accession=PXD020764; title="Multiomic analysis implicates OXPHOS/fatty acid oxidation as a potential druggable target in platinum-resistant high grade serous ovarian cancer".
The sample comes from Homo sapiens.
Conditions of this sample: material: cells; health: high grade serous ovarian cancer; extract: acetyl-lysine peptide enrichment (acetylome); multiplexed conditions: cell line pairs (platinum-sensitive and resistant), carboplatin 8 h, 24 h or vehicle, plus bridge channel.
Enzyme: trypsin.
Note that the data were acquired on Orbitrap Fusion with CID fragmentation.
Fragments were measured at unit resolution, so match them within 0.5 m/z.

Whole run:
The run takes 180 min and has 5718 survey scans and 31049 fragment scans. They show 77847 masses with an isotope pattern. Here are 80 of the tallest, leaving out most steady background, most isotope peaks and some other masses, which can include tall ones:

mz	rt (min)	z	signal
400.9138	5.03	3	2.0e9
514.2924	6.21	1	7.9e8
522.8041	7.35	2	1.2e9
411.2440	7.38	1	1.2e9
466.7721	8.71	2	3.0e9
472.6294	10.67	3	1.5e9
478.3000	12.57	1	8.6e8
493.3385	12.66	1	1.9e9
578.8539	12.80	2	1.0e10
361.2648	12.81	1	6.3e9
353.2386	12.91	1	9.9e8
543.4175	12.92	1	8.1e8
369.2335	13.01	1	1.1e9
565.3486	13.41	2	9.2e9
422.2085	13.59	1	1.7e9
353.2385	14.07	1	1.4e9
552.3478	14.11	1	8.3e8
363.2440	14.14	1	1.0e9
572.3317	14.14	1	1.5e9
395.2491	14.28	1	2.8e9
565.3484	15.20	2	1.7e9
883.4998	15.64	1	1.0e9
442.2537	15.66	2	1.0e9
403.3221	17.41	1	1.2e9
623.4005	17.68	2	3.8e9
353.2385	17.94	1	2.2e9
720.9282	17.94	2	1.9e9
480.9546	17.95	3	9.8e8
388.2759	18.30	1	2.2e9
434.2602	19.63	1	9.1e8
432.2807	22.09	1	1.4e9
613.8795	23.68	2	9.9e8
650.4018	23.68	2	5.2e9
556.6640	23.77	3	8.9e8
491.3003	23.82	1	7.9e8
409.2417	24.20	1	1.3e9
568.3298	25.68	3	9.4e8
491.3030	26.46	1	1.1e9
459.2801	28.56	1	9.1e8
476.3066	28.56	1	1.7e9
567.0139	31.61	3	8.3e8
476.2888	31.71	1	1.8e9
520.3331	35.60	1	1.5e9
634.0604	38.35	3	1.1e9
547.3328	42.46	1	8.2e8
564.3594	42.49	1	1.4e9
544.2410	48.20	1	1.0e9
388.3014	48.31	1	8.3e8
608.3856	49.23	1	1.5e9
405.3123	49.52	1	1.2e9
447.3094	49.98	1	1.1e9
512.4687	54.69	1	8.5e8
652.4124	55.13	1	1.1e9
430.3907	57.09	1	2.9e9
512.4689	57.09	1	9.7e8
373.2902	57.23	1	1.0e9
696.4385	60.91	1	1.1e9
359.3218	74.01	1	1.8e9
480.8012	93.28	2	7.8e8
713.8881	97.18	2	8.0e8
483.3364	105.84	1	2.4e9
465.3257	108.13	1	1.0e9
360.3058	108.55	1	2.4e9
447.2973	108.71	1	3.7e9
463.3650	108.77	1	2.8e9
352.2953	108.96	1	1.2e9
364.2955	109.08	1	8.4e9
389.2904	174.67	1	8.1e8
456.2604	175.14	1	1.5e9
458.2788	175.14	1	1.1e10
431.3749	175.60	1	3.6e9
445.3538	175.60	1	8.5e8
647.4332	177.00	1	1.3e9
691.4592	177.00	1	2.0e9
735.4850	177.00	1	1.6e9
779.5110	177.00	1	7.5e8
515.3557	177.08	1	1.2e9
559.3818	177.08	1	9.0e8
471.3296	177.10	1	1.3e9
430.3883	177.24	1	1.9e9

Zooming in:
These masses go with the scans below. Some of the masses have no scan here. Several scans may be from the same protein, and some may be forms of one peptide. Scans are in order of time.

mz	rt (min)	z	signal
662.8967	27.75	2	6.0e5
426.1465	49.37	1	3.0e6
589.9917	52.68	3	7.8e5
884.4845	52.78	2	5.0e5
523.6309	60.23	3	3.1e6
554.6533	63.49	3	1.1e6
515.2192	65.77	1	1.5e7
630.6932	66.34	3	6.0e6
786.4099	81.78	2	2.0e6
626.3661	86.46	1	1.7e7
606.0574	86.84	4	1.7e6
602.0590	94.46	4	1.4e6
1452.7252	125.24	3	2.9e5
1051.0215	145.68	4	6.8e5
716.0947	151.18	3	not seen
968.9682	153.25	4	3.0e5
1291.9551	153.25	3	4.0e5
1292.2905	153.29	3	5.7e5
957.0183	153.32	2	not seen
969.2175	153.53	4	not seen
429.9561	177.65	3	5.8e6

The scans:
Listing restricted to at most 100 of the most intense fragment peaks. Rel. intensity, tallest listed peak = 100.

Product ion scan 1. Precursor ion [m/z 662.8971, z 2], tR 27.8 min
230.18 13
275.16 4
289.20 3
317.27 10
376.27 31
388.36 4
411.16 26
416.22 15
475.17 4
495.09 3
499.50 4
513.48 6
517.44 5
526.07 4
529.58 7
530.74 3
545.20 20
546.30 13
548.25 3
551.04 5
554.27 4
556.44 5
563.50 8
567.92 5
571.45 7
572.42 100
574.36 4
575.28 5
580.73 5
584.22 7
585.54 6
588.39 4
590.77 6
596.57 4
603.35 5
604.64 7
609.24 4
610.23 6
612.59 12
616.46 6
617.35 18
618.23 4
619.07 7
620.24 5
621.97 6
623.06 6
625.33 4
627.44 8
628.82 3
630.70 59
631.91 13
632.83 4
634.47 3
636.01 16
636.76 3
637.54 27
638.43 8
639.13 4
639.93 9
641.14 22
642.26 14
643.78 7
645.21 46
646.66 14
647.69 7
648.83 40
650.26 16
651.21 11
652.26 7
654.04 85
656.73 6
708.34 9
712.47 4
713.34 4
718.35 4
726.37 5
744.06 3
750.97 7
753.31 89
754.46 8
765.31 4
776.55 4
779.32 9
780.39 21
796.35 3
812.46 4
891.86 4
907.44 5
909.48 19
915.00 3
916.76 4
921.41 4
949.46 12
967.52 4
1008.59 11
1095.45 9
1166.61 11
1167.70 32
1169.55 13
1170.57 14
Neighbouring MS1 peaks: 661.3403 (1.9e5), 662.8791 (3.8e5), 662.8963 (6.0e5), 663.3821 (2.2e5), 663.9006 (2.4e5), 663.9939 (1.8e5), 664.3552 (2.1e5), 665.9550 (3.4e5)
Peaks accounted for:
376.27 → y1 +K[TMT6plex]
546.30 → y2 +K[Acetyl]
617.35 → y3 +A
780.39 → y4 +Y
909.48 → y5 +E
1008.59 → y6 +V
317.27 → b1 +[TMT6plex]-S
416.22 → b2 +V
545.20 → b3 +E
708.34 → b4 +Y
779.32 → b5 +A
949.46 → b6 +K[Acetyl]
289.20 → a1
654.04 → parent-H2O++
618.23 → y3 M+1
Putative peptide: [TMT6plex]-SVEYAK[Acetyl]K[TMT6plex] (0.99)
From: Retinaldehyde dehydrogenase 3 (ALDH1A3, P47895)

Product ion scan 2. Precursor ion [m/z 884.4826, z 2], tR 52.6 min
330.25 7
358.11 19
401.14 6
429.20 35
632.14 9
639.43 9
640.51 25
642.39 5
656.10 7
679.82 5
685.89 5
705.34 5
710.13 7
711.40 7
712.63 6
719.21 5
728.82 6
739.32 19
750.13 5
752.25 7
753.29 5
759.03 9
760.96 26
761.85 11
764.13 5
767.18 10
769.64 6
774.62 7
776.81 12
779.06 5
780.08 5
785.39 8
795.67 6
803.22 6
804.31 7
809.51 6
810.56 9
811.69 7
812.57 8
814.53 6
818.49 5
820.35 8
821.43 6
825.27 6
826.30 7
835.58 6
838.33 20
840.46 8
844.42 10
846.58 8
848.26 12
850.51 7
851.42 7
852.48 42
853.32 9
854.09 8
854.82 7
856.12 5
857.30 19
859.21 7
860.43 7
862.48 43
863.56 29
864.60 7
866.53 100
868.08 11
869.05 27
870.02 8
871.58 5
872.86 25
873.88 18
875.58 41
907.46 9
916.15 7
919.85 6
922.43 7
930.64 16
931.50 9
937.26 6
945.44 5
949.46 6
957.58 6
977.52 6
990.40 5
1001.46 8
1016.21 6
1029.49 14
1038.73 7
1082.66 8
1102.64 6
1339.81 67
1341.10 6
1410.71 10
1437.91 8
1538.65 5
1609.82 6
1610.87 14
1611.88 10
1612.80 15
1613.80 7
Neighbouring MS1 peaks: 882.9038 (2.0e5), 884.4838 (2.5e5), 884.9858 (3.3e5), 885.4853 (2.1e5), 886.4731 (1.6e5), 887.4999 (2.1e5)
Peaks accounted for:
767.18 → y6
930.64 → y7 +Y
1029.49 → y8 +V
1339.81 → y11 +PNV
1410.71 → y12 +A
358.11 → b2 +[TMT6plex]-GA
429.20 → b3 +A
640.51 → b5 +PN
739.32 → b6 +V
838.33 → b7 +V
1001.46 → b8 +Y
1102.64 → b9 +T
820.35 → b7-H2O
330.25 → a2
401.14 → a3
711.40 → a6
875.58 → parent-H2O++
931.50 → y7 M+1
Putative peptide: [TMT6plex]-GAAPNVVYTYTGK[Acetyl]R (0.99)
From: Cleavage and polyadenylation specificity factor subunit 6 (CPSF6, Q16630)

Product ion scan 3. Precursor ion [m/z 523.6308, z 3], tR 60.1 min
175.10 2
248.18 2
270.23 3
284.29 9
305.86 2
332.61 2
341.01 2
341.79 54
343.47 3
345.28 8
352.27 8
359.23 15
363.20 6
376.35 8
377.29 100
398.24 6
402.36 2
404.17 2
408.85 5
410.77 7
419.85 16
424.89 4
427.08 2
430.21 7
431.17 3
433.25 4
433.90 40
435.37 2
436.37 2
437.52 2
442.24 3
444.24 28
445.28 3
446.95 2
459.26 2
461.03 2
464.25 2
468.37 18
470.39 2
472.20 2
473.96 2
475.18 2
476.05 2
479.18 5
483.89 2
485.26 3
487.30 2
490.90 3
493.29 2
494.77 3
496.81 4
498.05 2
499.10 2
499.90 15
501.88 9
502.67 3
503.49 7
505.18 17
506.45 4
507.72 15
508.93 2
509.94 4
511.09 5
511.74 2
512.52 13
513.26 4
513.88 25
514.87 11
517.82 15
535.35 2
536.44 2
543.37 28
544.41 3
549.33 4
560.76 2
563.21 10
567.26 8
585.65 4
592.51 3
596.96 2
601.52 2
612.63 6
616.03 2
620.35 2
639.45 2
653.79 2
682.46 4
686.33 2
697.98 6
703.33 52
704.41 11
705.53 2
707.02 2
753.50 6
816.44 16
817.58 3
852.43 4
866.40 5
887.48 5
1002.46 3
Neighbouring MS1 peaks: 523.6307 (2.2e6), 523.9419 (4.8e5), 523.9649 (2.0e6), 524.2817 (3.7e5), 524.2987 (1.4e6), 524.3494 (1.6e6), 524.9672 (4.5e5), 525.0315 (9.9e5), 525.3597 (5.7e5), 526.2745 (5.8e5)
Peaks accounted for:
345.28 → y2 +K[Acetyl]R
444.24 → y3 +V
543.37 → y4 +V
703.33 → y5 +C[Carbamidomethyl]
352.27 → y5++
816.44 → y6 +L
408.85 → y6++
887.48 → y7 +A
1002.46 → y8 +D
501.88 → y8++
430.21 → b2 +[TMT6plex]-SL
567.26 → b3 +H
284.29 → b3++
682.46 → b4 +D
341.79 → b4++
753.50 → b5 +A
377.29 → b5++
866.40 → b6 +L
433.90 → b6++
513.88 → b7++ +C[Carbamidomethyl]
563.21 → b8++ +V
697.98 → b10++ +VK[Acetyl]
549.33 → b3-H2O
505.18 → b7-H2O++ or b7-NH3++
517.82 → parent-H2O+++
431.17 → b2 M+1
445.28 → y3 M+1
544.41 → y4 M+1
704.41 → y5 M+1
817.58 → y6 M+1
Putative peptide: [TMT6plex]-SLHDALC[Carbamidomethyl]VVK[Acetyl]R (0.99)
From: T-complex protein 1 subunit alpha (TCP1, P17987)

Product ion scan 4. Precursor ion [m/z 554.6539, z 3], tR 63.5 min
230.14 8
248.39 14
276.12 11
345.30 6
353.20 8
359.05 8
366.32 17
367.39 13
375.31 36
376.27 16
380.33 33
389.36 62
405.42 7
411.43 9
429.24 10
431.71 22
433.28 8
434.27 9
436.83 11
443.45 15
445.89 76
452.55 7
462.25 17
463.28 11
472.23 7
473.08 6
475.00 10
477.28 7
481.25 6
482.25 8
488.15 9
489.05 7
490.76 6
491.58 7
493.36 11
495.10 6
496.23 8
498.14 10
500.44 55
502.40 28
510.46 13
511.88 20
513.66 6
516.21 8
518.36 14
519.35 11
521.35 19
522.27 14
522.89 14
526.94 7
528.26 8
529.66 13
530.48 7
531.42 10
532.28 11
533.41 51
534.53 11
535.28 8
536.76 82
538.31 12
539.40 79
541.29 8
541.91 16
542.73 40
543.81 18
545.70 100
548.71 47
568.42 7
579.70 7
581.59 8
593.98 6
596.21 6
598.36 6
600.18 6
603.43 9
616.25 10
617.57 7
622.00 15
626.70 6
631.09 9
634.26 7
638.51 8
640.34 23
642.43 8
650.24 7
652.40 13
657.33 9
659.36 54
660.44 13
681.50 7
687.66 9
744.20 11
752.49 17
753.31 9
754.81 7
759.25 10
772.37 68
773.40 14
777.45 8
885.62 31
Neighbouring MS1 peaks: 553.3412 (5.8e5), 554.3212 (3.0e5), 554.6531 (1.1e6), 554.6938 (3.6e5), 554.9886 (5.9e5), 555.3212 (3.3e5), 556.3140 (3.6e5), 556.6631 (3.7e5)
Peaks accounted for:
659.36 → y5
772.37 → y6 +L
885.62 → y7 +L
443.45 → y7++
511.88 → y8++ +H
375.31 → y9+++ +T
539.40 → b3 +[TMT6plex]-HTA
640.34 → b4 +T
777.45 → b5 +H
389.36 → b5++
445.89 → b6++ +L
502.40 → b7++ +L
652.40 → b9++ +NW
521.35 → b3-H2O
548.71 → parent-H2O+++
660.44 → y5 M+1
773.40 → y6 M+1
Putative peptide: [TMT6plex]-HTATHLLNWALR (0.99)
From: Alanine--tRNA ligase, mitochondrial (AARS2, Q5JTZ9)

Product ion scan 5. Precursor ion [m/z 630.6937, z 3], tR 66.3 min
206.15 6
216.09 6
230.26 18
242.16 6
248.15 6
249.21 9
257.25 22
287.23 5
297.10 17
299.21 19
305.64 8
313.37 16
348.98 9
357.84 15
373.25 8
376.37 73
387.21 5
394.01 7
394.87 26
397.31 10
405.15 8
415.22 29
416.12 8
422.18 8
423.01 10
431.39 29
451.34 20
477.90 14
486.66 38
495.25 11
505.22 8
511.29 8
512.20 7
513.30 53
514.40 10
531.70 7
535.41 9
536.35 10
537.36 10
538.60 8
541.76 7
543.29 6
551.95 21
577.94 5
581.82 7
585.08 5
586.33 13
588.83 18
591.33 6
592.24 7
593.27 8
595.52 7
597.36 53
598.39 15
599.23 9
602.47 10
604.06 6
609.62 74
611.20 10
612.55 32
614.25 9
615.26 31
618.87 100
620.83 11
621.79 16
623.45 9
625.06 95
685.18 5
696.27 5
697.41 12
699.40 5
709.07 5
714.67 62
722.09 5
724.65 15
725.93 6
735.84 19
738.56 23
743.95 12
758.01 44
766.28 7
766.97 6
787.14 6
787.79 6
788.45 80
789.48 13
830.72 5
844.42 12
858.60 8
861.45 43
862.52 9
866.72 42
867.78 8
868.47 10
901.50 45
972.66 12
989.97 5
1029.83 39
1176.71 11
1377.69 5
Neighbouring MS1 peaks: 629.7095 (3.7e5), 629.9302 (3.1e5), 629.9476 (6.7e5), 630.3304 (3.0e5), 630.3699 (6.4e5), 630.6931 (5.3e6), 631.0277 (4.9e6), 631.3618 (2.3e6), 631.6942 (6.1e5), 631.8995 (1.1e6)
Peaks accounted for:
376.37 → y1 +K[TMT6plex]
513.30 → y2 +H
257.25 → y2++
357.84 → y4++ +SN
861.45 → y5 +F
431.39 → y5++
551.95 → y7++ +IQ
738.56 → y10++ +PIY
535.41 → y11+++ +Q
287.23 → b1 +[TMT6plex]-G
415.22 → b2 +Q
788.45 → b5 +PIY
394.87 → b5++
901.50 → b6 +I
451.34 → b6++
1176.71 → b8 +QF
588.83 → b8++
1377.69 → b10 +SN
758.01 → b11++ +H
844.42 → y5-NH3
623.45 → b9-H2O++
387.21 → a2
597.36 → a4
625.06 → parent-H2O+++
416.12 → b2 M+1
514.40 → y2 M+1
789.48 → b5 M+1
862.52 → y5 M+1
Putative peptide: [TMT6plex]-GQPIYIQFSNHK[TMT6plex] (0.99)
From: Polypyrimidine tract-binding protein 1 (PTBP1, P26599)

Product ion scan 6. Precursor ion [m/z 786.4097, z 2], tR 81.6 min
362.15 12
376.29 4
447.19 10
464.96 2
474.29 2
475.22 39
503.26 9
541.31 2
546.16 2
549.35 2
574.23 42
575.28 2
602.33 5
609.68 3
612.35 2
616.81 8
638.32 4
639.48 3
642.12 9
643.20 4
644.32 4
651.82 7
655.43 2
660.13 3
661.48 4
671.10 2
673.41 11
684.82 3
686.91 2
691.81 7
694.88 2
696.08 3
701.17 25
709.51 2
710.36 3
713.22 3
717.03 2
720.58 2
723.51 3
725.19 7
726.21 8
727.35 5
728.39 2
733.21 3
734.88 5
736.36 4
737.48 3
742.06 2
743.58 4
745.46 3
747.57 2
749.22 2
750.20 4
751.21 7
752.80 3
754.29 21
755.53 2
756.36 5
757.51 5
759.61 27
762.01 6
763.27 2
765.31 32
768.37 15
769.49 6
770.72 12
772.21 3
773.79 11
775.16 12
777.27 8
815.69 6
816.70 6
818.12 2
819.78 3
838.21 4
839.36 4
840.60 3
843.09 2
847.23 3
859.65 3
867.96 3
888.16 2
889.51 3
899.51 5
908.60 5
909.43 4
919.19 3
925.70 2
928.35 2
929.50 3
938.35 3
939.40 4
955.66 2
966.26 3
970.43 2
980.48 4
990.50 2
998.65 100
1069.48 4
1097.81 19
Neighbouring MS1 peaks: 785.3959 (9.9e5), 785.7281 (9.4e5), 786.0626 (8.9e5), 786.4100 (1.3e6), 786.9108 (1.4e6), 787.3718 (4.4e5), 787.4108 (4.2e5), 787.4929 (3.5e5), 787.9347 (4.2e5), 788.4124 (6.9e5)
Peaks accounted for:
503.26 → y4
602.33 → y5 +V
673.41 → y6 +A
998.65 → y9 +PDI
1097.81 → y10 +V
362.15 → b3 +[Acetyl]-M[Oxidation]DG
475.22 → b4 +I
574.23 → b5 +V
899.51 → b8 +PDI
970.43 → b9 +A
1069.48 → b10 +V
768.37 → b7-H2O
447.19 → a4
575.28 → b5 M+1
Putative peptide: [Acetyl]-M[Oxidation]DGIVPDIAVGTK[Acetyl]R (0.99)
From: Polypyrimidine tract-binding protein 1 (PTBP1, P26599)

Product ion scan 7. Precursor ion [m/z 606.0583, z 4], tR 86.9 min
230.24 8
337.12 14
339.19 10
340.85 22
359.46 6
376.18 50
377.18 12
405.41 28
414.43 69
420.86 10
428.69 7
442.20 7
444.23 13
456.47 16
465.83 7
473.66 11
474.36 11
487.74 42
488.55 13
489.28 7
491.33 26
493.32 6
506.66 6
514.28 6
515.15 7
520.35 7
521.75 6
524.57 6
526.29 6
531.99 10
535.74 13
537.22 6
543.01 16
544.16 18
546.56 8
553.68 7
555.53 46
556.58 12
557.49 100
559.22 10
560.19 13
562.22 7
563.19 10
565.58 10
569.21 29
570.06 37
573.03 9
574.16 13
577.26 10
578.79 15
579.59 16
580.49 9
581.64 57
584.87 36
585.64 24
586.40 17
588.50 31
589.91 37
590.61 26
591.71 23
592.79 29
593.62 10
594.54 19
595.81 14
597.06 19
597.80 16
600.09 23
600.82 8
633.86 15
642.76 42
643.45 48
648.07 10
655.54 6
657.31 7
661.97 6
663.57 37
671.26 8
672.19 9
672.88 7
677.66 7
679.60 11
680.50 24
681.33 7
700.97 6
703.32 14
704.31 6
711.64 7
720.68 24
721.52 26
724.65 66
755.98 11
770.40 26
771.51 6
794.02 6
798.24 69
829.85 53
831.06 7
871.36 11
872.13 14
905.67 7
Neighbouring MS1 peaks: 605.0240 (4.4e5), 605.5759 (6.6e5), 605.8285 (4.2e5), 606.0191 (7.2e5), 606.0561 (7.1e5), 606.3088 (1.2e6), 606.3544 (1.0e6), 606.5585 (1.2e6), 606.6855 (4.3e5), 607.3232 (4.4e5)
Peaks accounted for:
376.18 → y1 +K[TMT6plex]
770.40 → y4 +PHC[Carbamidomethyl]
642.76 → y8++
724.65 → y9++ +Y
798.24 → y10++ +F
871.36 → y11++ +M[Oxidation]
680.50 → b4
340.85 → b4++
414.43 → b5++ +M[Oxidation]
487.74 → b6++ +F
569.21 → b7++ +Y
339.19 → a1
581.64 → y11+++ or b3
377.18 → y1 M+1
681.33 → b4 M+1
771.51 → y4 M+1
Putative peptide: [TMT6plex]-HTLVM[Oxidation]FYAPWC[Carbamidomethyl]PHC[Carbamidomethyl]K[TMT6plex] (0.99)
From: Protein disulfide-isomerase A5 (PDIA5, Q14554)

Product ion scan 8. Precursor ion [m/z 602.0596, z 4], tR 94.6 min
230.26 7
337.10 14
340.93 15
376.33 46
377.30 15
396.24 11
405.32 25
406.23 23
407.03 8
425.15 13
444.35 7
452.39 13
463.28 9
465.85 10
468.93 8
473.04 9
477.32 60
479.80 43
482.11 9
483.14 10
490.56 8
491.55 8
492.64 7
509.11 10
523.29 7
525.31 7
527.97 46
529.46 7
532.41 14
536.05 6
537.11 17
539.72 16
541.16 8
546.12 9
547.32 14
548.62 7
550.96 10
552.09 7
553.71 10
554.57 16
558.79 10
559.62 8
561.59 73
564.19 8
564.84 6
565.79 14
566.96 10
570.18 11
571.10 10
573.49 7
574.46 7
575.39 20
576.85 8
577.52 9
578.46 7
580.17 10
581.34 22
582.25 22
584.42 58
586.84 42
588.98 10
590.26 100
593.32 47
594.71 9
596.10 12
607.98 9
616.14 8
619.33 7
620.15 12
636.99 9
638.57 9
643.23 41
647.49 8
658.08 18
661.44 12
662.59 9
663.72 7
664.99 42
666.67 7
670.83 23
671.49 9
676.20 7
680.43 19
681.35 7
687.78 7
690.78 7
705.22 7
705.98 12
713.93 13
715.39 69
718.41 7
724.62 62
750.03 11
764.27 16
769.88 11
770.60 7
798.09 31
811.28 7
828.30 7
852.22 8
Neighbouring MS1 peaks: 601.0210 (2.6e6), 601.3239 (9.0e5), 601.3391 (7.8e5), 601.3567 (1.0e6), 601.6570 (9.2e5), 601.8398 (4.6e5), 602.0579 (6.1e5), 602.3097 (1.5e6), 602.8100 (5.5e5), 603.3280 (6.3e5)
Relative to scan 7, the neutral mass is about 15.99 Da lighter. The peaks in common include that scan's b4, b4++, y1, y4, y8++, y9++ and y10++. Moved by the same mass, divided by the ion's charge: that scan's b6++ to 479.80, b7++ to 561.59.
Peaks accounted for:
376.33 → y1 +K[TMT6plex]
770.60 → y4 +PHC[Carbamidomethyl]
643.23 → y8++
724.62 → y9++ +Y
798.09 → y10++ +F
581.34 → b3 +[TMT6plex]-HTL
680.43 → b4 +V
340.93 → b4++
479.80 → b6++ +MF
561.59 → b7++ +Y
377.30 → y1 M+1
681.35 → b4 M+1
Putative peptide: [TMT6plex]-HTLVMFYAPWC[Carbamidomethyl]PHC[Carbamidomethyl]K[TMT6plex] (0.99)
From: Protein disulfide-isomerase A5 (PDIA5, Q14554)

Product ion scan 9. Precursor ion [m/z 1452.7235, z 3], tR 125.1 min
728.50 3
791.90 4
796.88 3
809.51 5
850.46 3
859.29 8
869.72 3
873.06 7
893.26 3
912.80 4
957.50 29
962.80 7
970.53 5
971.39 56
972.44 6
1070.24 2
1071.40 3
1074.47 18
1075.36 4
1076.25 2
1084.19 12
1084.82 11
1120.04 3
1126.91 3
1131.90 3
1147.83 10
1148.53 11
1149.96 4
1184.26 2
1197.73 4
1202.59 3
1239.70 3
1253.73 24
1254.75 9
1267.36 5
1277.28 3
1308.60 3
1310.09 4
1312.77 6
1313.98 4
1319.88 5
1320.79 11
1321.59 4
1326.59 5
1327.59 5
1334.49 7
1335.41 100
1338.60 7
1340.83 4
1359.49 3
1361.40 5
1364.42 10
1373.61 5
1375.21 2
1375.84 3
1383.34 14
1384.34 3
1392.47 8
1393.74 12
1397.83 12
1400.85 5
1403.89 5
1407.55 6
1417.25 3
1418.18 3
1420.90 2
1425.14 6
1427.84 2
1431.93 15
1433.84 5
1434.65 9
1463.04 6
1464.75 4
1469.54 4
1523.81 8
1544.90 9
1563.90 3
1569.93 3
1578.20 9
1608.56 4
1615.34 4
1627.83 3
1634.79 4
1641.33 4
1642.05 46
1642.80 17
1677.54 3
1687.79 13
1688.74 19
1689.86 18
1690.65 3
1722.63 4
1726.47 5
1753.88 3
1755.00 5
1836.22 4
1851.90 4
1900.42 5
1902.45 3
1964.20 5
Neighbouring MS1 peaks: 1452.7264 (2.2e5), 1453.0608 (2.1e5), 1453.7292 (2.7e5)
Peaks accounted for:
1074.47 → y8
1202.59 → y9 +Q
1687.79 → y13
1900.42 → y31++
971.39 → b15++
1084.19 → b17++ +PE
1148.53 → b18++ +Q
1383.34 → b22++
1641.33 → b26++
1753.88 → b28++ +PQ
1075.36 → y8 M+1
Putative peptide: [TMT6plex]-RIGRFGYGYGPYQPVPEQPLYPQPYQPQYQQYTF picked at isotope +1 (0.45) / [TMT6plex]-RIGRFGYGYGPYQPVPEQ[Deamidated]PLYPQPYQPQYQQYTF (0.10) / [TMT6plex]-R[Deamidated]IGRFGYGYGPYQPVPEQPLYPQPYQPQYQQYTF (0.05) / [TMT6plex]-RIGR[Deamidated]FGYGYGPYQPVPEQPLYPQPYQPQYQQYTF (0.05)
From: Statherin (STATH, P02808), if the peptide is right

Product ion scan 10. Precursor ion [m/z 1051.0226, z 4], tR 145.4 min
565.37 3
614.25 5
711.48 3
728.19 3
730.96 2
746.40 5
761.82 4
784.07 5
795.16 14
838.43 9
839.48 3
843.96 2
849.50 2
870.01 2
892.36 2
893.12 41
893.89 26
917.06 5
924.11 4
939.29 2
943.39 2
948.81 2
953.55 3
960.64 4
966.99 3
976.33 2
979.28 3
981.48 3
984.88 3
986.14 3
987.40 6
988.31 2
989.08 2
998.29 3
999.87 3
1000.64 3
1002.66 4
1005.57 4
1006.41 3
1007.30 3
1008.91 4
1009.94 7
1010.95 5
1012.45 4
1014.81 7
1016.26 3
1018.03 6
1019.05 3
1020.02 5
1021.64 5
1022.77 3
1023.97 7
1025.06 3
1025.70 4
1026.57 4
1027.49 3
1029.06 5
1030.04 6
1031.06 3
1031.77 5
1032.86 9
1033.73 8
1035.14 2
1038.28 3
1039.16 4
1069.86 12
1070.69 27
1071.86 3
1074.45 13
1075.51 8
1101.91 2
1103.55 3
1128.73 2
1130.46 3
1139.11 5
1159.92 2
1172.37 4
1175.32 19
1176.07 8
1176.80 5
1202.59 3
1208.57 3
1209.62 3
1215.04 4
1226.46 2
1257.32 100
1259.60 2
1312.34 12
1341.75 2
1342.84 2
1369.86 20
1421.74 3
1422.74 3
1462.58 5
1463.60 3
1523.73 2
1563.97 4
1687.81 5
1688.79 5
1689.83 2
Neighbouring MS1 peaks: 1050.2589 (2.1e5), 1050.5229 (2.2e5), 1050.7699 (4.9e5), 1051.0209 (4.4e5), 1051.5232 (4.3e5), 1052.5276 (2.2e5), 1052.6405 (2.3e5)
Peaks accounted for:
849.50 → y6
1074.45 → y8 +PQ
1202.59 → y9 +Q
1462.58 → y11 +PY
1687.81 → y13 +PQ
795.16 → b12++
893.12 → b14++ +PV
1069.86 → b17++ +PEQ
1175.32 → b19++ +PL
1075.51 → y8 M+1
1463.60 → y11 M+1
1688.79 → y13 M+1
Putative peptide: [TMT6plex]-IGRFGYGYGPYQPVPEQPLYPQPYQPQYQQYTF picked at isotope +2 (0.85)
From: Statherin (STATH, P02808)

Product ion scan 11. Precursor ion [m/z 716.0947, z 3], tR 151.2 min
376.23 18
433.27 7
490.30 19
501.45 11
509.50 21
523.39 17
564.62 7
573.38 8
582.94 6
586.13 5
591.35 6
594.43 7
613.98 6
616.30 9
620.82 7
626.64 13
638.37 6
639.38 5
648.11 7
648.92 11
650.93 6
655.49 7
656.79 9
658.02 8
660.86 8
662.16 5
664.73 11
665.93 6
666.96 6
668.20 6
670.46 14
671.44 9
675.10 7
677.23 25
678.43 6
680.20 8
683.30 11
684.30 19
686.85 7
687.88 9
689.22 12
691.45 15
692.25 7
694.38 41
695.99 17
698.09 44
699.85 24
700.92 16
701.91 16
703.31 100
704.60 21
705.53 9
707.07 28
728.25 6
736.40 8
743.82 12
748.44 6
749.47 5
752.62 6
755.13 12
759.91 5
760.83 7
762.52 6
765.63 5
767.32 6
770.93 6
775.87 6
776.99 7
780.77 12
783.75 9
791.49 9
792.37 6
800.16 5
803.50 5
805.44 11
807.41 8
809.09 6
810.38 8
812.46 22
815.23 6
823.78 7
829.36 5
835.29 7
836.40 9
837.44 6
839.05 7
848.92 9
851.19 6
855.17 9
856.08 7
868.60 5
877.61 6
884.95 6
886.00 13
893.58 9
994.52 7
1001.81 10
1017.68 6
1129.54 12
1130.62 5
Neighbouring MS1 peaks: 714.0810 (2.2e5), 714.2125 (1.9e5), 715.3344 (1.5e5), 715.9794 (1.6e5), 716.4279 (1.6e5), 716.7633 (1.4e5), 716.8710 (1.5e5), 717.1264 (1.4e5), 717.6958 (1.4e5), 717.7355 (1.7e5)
Peaks accounted for: -
Putative peptide: unassigned

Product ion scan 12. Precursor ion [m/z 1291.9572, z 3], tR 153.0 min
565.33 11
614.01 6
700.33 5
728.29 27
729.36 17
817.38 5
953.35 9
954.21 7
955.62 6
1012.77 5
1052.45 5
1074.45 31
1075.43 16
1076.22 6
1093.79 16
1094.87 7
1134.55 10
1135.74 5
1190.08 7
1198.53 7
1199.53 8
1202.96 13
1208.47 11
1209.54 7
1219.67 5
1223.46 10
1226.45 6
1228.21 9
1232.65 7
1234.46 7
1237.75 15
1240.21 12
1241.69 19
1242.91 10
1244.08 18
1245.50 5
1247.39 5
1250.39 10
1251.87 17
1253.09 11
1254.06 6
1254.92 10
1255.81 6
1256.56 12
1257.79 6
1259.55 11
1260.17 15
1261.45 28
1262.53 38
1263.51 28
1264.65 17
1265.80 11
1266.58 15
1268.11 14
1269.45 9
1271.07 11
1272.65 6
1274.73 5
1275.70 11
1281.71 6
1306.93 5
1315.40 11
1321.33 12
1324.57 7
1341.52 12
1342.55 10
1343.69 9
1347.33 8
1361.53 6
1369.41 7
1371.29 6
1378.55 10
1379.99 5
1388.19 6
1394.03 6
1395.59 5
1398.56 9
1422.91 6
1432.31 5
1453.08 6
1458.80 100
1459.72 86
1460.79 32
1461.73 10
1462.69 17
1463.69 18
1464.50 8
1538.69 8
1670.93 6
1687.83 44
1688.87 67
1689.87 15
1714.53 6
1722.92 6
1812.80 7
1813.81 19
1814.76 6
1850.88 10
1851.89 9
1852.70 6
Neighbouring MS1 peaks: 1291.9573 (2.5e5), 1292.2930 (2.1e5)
Peaks accounted for:
1074.45 → y8
1462.69 → y11 +PYQ
1687.83 → y13 +PQ
1850.88 → y14 +Y
817.38 → b5
1134.55 → b8 +GPY
1262.53 → b9 +Q
1458.80 → b11 +PV
1812.80 → b14 +PEQ
955.62 → b15++ +P
1093.79 → b17++ +LY
1254.92 → b20++ +PQP
1538.69 → b12-NH3
1075.43 → y8 M+1
1135.74 → b8 M+1
1263.51 → b9 M+1
1459.72 → b11 M+1
1463.69 → y11 M+1
1851.89 → y14 M+1
Putative peptide: [TMT6plex]-FGYGYGPYQPVPEQPLYPQPYQPQYQQYTF picked at isotope +1 (0.85)
From: Statherin (STATH, P02808)

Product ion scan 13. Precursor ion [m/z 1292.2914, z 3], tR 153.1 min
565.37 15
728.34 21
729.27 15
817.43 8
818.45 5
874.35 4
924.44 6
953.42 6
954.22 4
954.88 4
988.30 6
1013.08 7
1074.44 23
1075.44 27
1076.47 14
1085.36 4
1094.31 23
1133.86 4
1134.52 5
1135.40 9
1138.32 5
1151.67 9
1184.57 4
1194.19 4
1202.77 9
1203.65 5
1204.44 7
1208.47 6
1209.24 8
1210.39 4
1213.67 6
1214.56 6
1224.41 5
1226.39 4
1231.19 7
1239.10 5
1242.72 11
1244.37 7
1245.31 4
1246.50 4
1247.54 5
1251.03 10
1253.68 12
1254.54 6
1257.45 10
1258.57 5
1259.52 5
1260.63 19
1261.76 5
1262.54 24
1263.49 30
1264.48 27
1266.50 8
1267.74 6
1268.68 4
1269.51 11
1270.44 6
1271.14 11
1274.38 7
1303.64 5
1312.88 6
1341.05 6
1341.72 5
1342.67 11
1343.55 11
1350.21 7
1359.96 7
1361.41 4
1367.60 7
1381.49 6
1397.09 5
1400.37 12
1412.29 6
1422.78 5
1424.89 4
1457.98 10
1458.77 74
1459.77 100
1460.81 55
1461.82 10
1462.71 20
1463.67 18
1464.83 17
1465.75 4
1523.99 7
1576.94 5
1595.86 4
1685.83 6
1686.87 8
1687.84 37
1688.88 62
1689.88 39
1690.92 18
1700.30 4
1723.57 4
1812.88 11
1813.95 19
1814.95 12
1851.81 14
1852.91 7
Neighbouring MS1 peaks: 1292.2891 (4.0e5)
Peaks accounted for:
1074.44 → y8
1462.71 → y11 +PYQ
1687.84 → y13 +PQ
817.43 → b5
1134.52 → b8 +GPY
1262.54 → b9 +Q
1458.77 → b11 +PV
1812.88 → b14 +PEQ
1400.37 → b22++
1184.57 → y9-H2O
1341.72 → b10-H2O
1342.67 → b10-NH3
818.45 → b5 M+1
1343.55 → b10-NH3 M+1
1463.67 → y11 M+1
Putative peptide: [TMT6plex]-FGYGYGPYQPVPEQPLYPQPYQPQYQQYTF picked at isotope +2 (0.85)
From: Statherin (STATH, P02808)

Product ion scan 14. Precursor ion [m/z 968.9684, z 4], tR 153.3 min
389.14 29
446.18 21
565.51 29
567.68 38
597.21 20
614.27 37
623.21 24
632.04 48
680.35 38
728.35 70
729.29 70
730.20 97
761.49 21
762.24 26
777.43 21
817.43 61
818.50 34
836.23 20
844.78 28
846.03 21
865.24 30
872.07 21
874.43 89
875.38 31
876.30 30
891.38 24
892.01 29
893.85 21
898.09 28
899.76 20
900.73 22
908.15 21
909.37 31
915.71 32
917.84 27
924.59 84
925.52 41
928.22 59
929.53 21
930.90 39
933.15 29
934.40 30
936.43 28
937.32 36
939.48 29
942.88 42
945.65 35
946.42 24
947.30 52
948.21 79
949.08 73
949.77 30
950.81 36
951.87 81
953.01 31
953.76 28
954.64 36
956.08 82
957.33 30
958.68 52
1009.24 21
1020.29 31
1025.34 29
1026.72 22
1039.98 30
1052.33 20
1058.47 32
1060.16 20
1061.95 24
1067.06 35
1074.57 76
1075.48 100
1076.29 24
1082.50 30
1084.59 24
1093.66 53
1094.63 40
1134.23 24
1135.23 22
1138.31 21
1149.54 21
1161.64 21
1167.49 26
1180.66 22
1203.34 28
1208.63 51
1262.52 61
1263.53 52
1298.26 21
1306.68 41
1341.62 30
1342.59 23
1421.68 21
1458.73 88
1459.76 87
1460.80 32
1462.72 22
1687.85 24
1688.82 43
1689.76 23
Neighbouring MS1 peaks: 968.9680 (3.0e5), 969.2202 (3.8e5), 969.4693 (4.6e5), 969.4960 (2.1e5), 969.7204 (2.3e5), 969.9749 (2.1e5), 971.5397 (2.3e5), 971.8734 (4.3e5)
Peaks accounted for:
1074.57 → y8
1462.72 → y11 +PYQ
1687.85 → y13 +PQ
597.21 → b3 +[TMT6plex]-FGY
817.43 → b5 +GY
874.43 → b6 +G
1262.52 → b9 +PYQ
1458.73 → b11 +PV
1093.66 → b17++
1341.62 → b10-H2O
1084.59 → b17-H2O++
818.50 → b5 M+1
875.38 → b6 M+1
1263.53 → b9 M+1
1459.76 → b11 M+1
Putative peptide: [TMT6plex]-FGYGYGPYQPVPEQPLYPQPYQPQYQQYTF (0.90)
From: Statherin (STATH, P02808)

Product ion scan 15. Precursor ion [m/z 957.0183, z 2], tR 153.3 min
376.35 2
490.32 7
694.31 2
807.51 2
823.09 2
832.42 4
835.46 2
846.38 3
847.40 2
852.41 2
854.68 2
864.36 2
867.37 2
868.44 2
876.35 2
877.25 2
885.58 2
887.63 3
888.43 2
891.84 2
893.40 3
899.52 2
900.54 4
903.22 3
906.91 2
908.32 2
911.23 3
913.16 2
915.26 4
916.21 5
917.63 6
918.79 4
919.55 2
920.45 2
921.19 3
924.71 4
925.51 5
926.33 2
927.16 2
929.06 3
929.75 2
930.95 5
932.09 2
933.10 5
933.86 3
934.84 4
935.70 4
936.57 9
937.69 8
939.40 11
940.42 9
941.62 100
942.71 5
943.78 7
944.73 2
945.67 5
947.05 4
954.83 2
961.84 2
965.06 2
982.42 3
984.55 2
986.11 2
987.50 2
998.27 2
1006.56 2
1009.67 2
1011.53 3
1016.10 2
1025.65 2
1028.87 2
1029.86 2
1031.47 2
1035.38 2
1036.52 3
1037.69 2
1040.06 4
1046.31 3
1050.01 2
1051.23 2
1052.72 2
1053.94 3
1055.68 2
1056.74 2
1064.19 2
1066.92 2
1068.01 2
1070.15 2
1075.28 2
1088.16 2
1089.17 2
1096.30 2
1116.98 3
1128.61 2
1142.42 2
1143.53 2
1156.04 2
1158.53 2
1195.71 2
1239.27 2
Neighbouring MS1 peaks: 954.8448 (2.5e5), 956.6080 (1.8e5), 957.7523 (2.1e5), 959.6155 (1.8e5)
Peaks accounted for: -
Putative peptide: no reliable match

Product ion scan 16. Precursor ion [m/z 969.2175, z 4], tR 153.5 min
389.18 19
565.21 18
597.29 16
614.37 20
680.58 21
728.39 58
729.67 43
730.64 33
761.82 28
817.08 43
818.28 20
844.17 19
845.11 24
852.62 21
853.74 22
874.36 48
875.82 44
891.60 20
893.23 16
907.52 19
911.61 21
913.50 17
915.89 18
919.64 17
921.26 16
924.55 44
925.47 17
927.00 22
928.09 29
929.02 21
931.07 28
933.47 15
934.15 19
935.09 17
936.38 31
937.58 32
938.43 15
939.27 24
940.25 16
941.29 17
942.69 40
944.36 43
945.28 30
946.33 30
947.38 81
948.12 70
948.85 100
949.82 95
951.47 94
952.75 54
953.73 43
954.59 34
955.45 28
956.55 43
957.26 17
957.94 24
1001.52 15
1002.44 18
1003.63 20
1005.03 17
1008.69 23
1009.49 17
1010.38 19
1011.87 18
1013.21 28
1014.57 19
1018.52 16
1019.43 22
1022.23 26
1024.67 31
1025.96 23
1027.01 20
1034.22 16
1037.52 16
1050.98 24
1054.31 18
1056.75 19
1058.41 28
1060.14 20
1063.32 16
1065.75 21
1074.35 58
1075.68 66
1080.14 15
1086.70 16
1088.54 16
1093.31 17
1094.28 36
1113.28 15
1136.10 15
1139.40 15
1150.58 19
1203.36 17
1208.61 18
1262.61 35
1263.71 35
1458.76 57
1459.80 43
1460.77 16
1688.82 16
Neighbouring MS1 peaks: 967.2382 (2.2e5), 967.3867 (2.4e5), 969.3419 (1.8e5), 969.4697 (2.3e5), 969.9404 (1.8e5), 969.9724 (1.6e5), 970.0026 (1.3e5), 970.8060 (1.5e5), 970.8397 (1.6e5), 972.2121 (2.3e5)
Peaks accounted for:
1074.35 → y8
597.29 → b3 +[TMT6plex]-FGY
874.36 → b6 +GYG
1262.61 → b9 +PYQ
1458.76 → b11 +PV
1011.87 → b16++
1263.71 → b9 M+1
1459.80 → b11 M+1
Putative peptide: [TMT6plex]-FGYGYGPYQPVPEQPLYPQPYQPQYQQYTF picked at isotope +1 (0.45)
From: Statherin (STATH, P02808), if the peptide is right

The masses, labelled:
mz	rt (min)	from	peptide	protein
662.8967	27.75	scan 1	[TMT6plex]-SVEYAK[Acetyl]K[TMT6plex]	ALDH1A3
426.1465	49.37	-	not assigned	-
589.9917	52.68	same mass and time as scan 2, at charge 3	[TMT6plex]-GAAPNVVYTYTGK[Acetyl]R	CPSF6
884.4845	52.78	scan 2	[TMT6plex]-GAAPNVVYTYTGK[Acetyl]R	CPSF6
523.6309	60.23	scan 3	[TMT6plex]-SLHDALC[Carbamidomethyl]VVK[Acetyl]R	TCP1
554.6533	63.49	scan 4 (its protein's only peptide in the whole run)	[TMT6plex]-HTATHLLNWALR	AARS2 (rests on one peptide)
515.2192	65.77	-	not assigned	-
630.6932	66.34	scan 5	[TMT6plex]-GQPIYIQFSNHK[TMT6plex]	PTBP1
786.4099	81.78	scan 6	[Acetyl]-M[Oxidation]DGIVPDIAVGTK[Acetyl]R	PTBP1
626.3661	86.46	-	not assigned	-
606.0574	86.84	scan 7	[TMT6plex]-HTLVM[Oxidation]FYAPWC[Carbamidomethyl]PHC[Carbamidomethyl]K[TMT6plex]	PDIA5
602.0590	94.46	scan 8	[TMT6plex]-HTLVMFYAPWC[Carbamidomethyl]PHC[Carbamidomethyl]K[TMT6plex]	PDIA5
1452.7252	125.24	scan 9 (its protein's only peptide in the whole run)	[TMT6plex]-RIGRFGYGYGPYQPVPEQPLYPQPYQPQYQQYTF picked at isotope +1 (only a guess)	STATH, if the peptide is right (rests on one peptide)
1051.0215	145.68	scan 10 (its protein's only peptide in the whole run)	[TMT6plex]-IGRFGYGYGPYQPVPEQPLYPQPYQPQYQQYTF picked at isotope +2	STATH (rests on one peptide)
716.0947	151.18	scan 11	not assigned	-
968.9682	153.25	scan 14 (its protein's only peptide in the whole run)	[TMT6plex]-FGYGYGPYQPVPEQPLYPQPYQPQYQQYTF	STATH (rests on one peptide)
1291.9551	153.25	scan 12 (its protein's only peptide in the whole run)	[TMT6plex]-FGYGYGPYQPVPEQPLYPQPYQPQYQQYTF picked at isotope +1	STATH (rests on one peptide)
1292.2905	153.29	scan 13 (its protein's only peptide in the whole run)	[TMT6plex]-FGYGYGPYQPVPEQPLYPQPYQPQYQQYTF picked at isotope +2	STATH (rests on one peptide)
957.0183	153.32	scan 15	not assigned	-
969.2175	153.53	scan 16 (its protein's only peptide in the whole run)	[TMT6plex]-FGYGYGPYQPVPEQPLYPQPYQPQYQQYTF picked at isotope +1 (only a guess)	STATH, if the peptide is right (rests on one peptide)
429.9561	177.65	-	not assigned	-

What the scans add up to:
- Scans 5 and 6: 2 peptides of Polypyrimidine tract-binding protein 1 (PTBP1, P26599). These scans cover residues 1-14 and 123-134 of its 557 residues.
- Scans 10, 12, 13 and 14: 2 peptides of Statherin (STATH, P02808). These scans cover residues 30-62 of its 62 residues. Scans 9 and 16 may belong here too.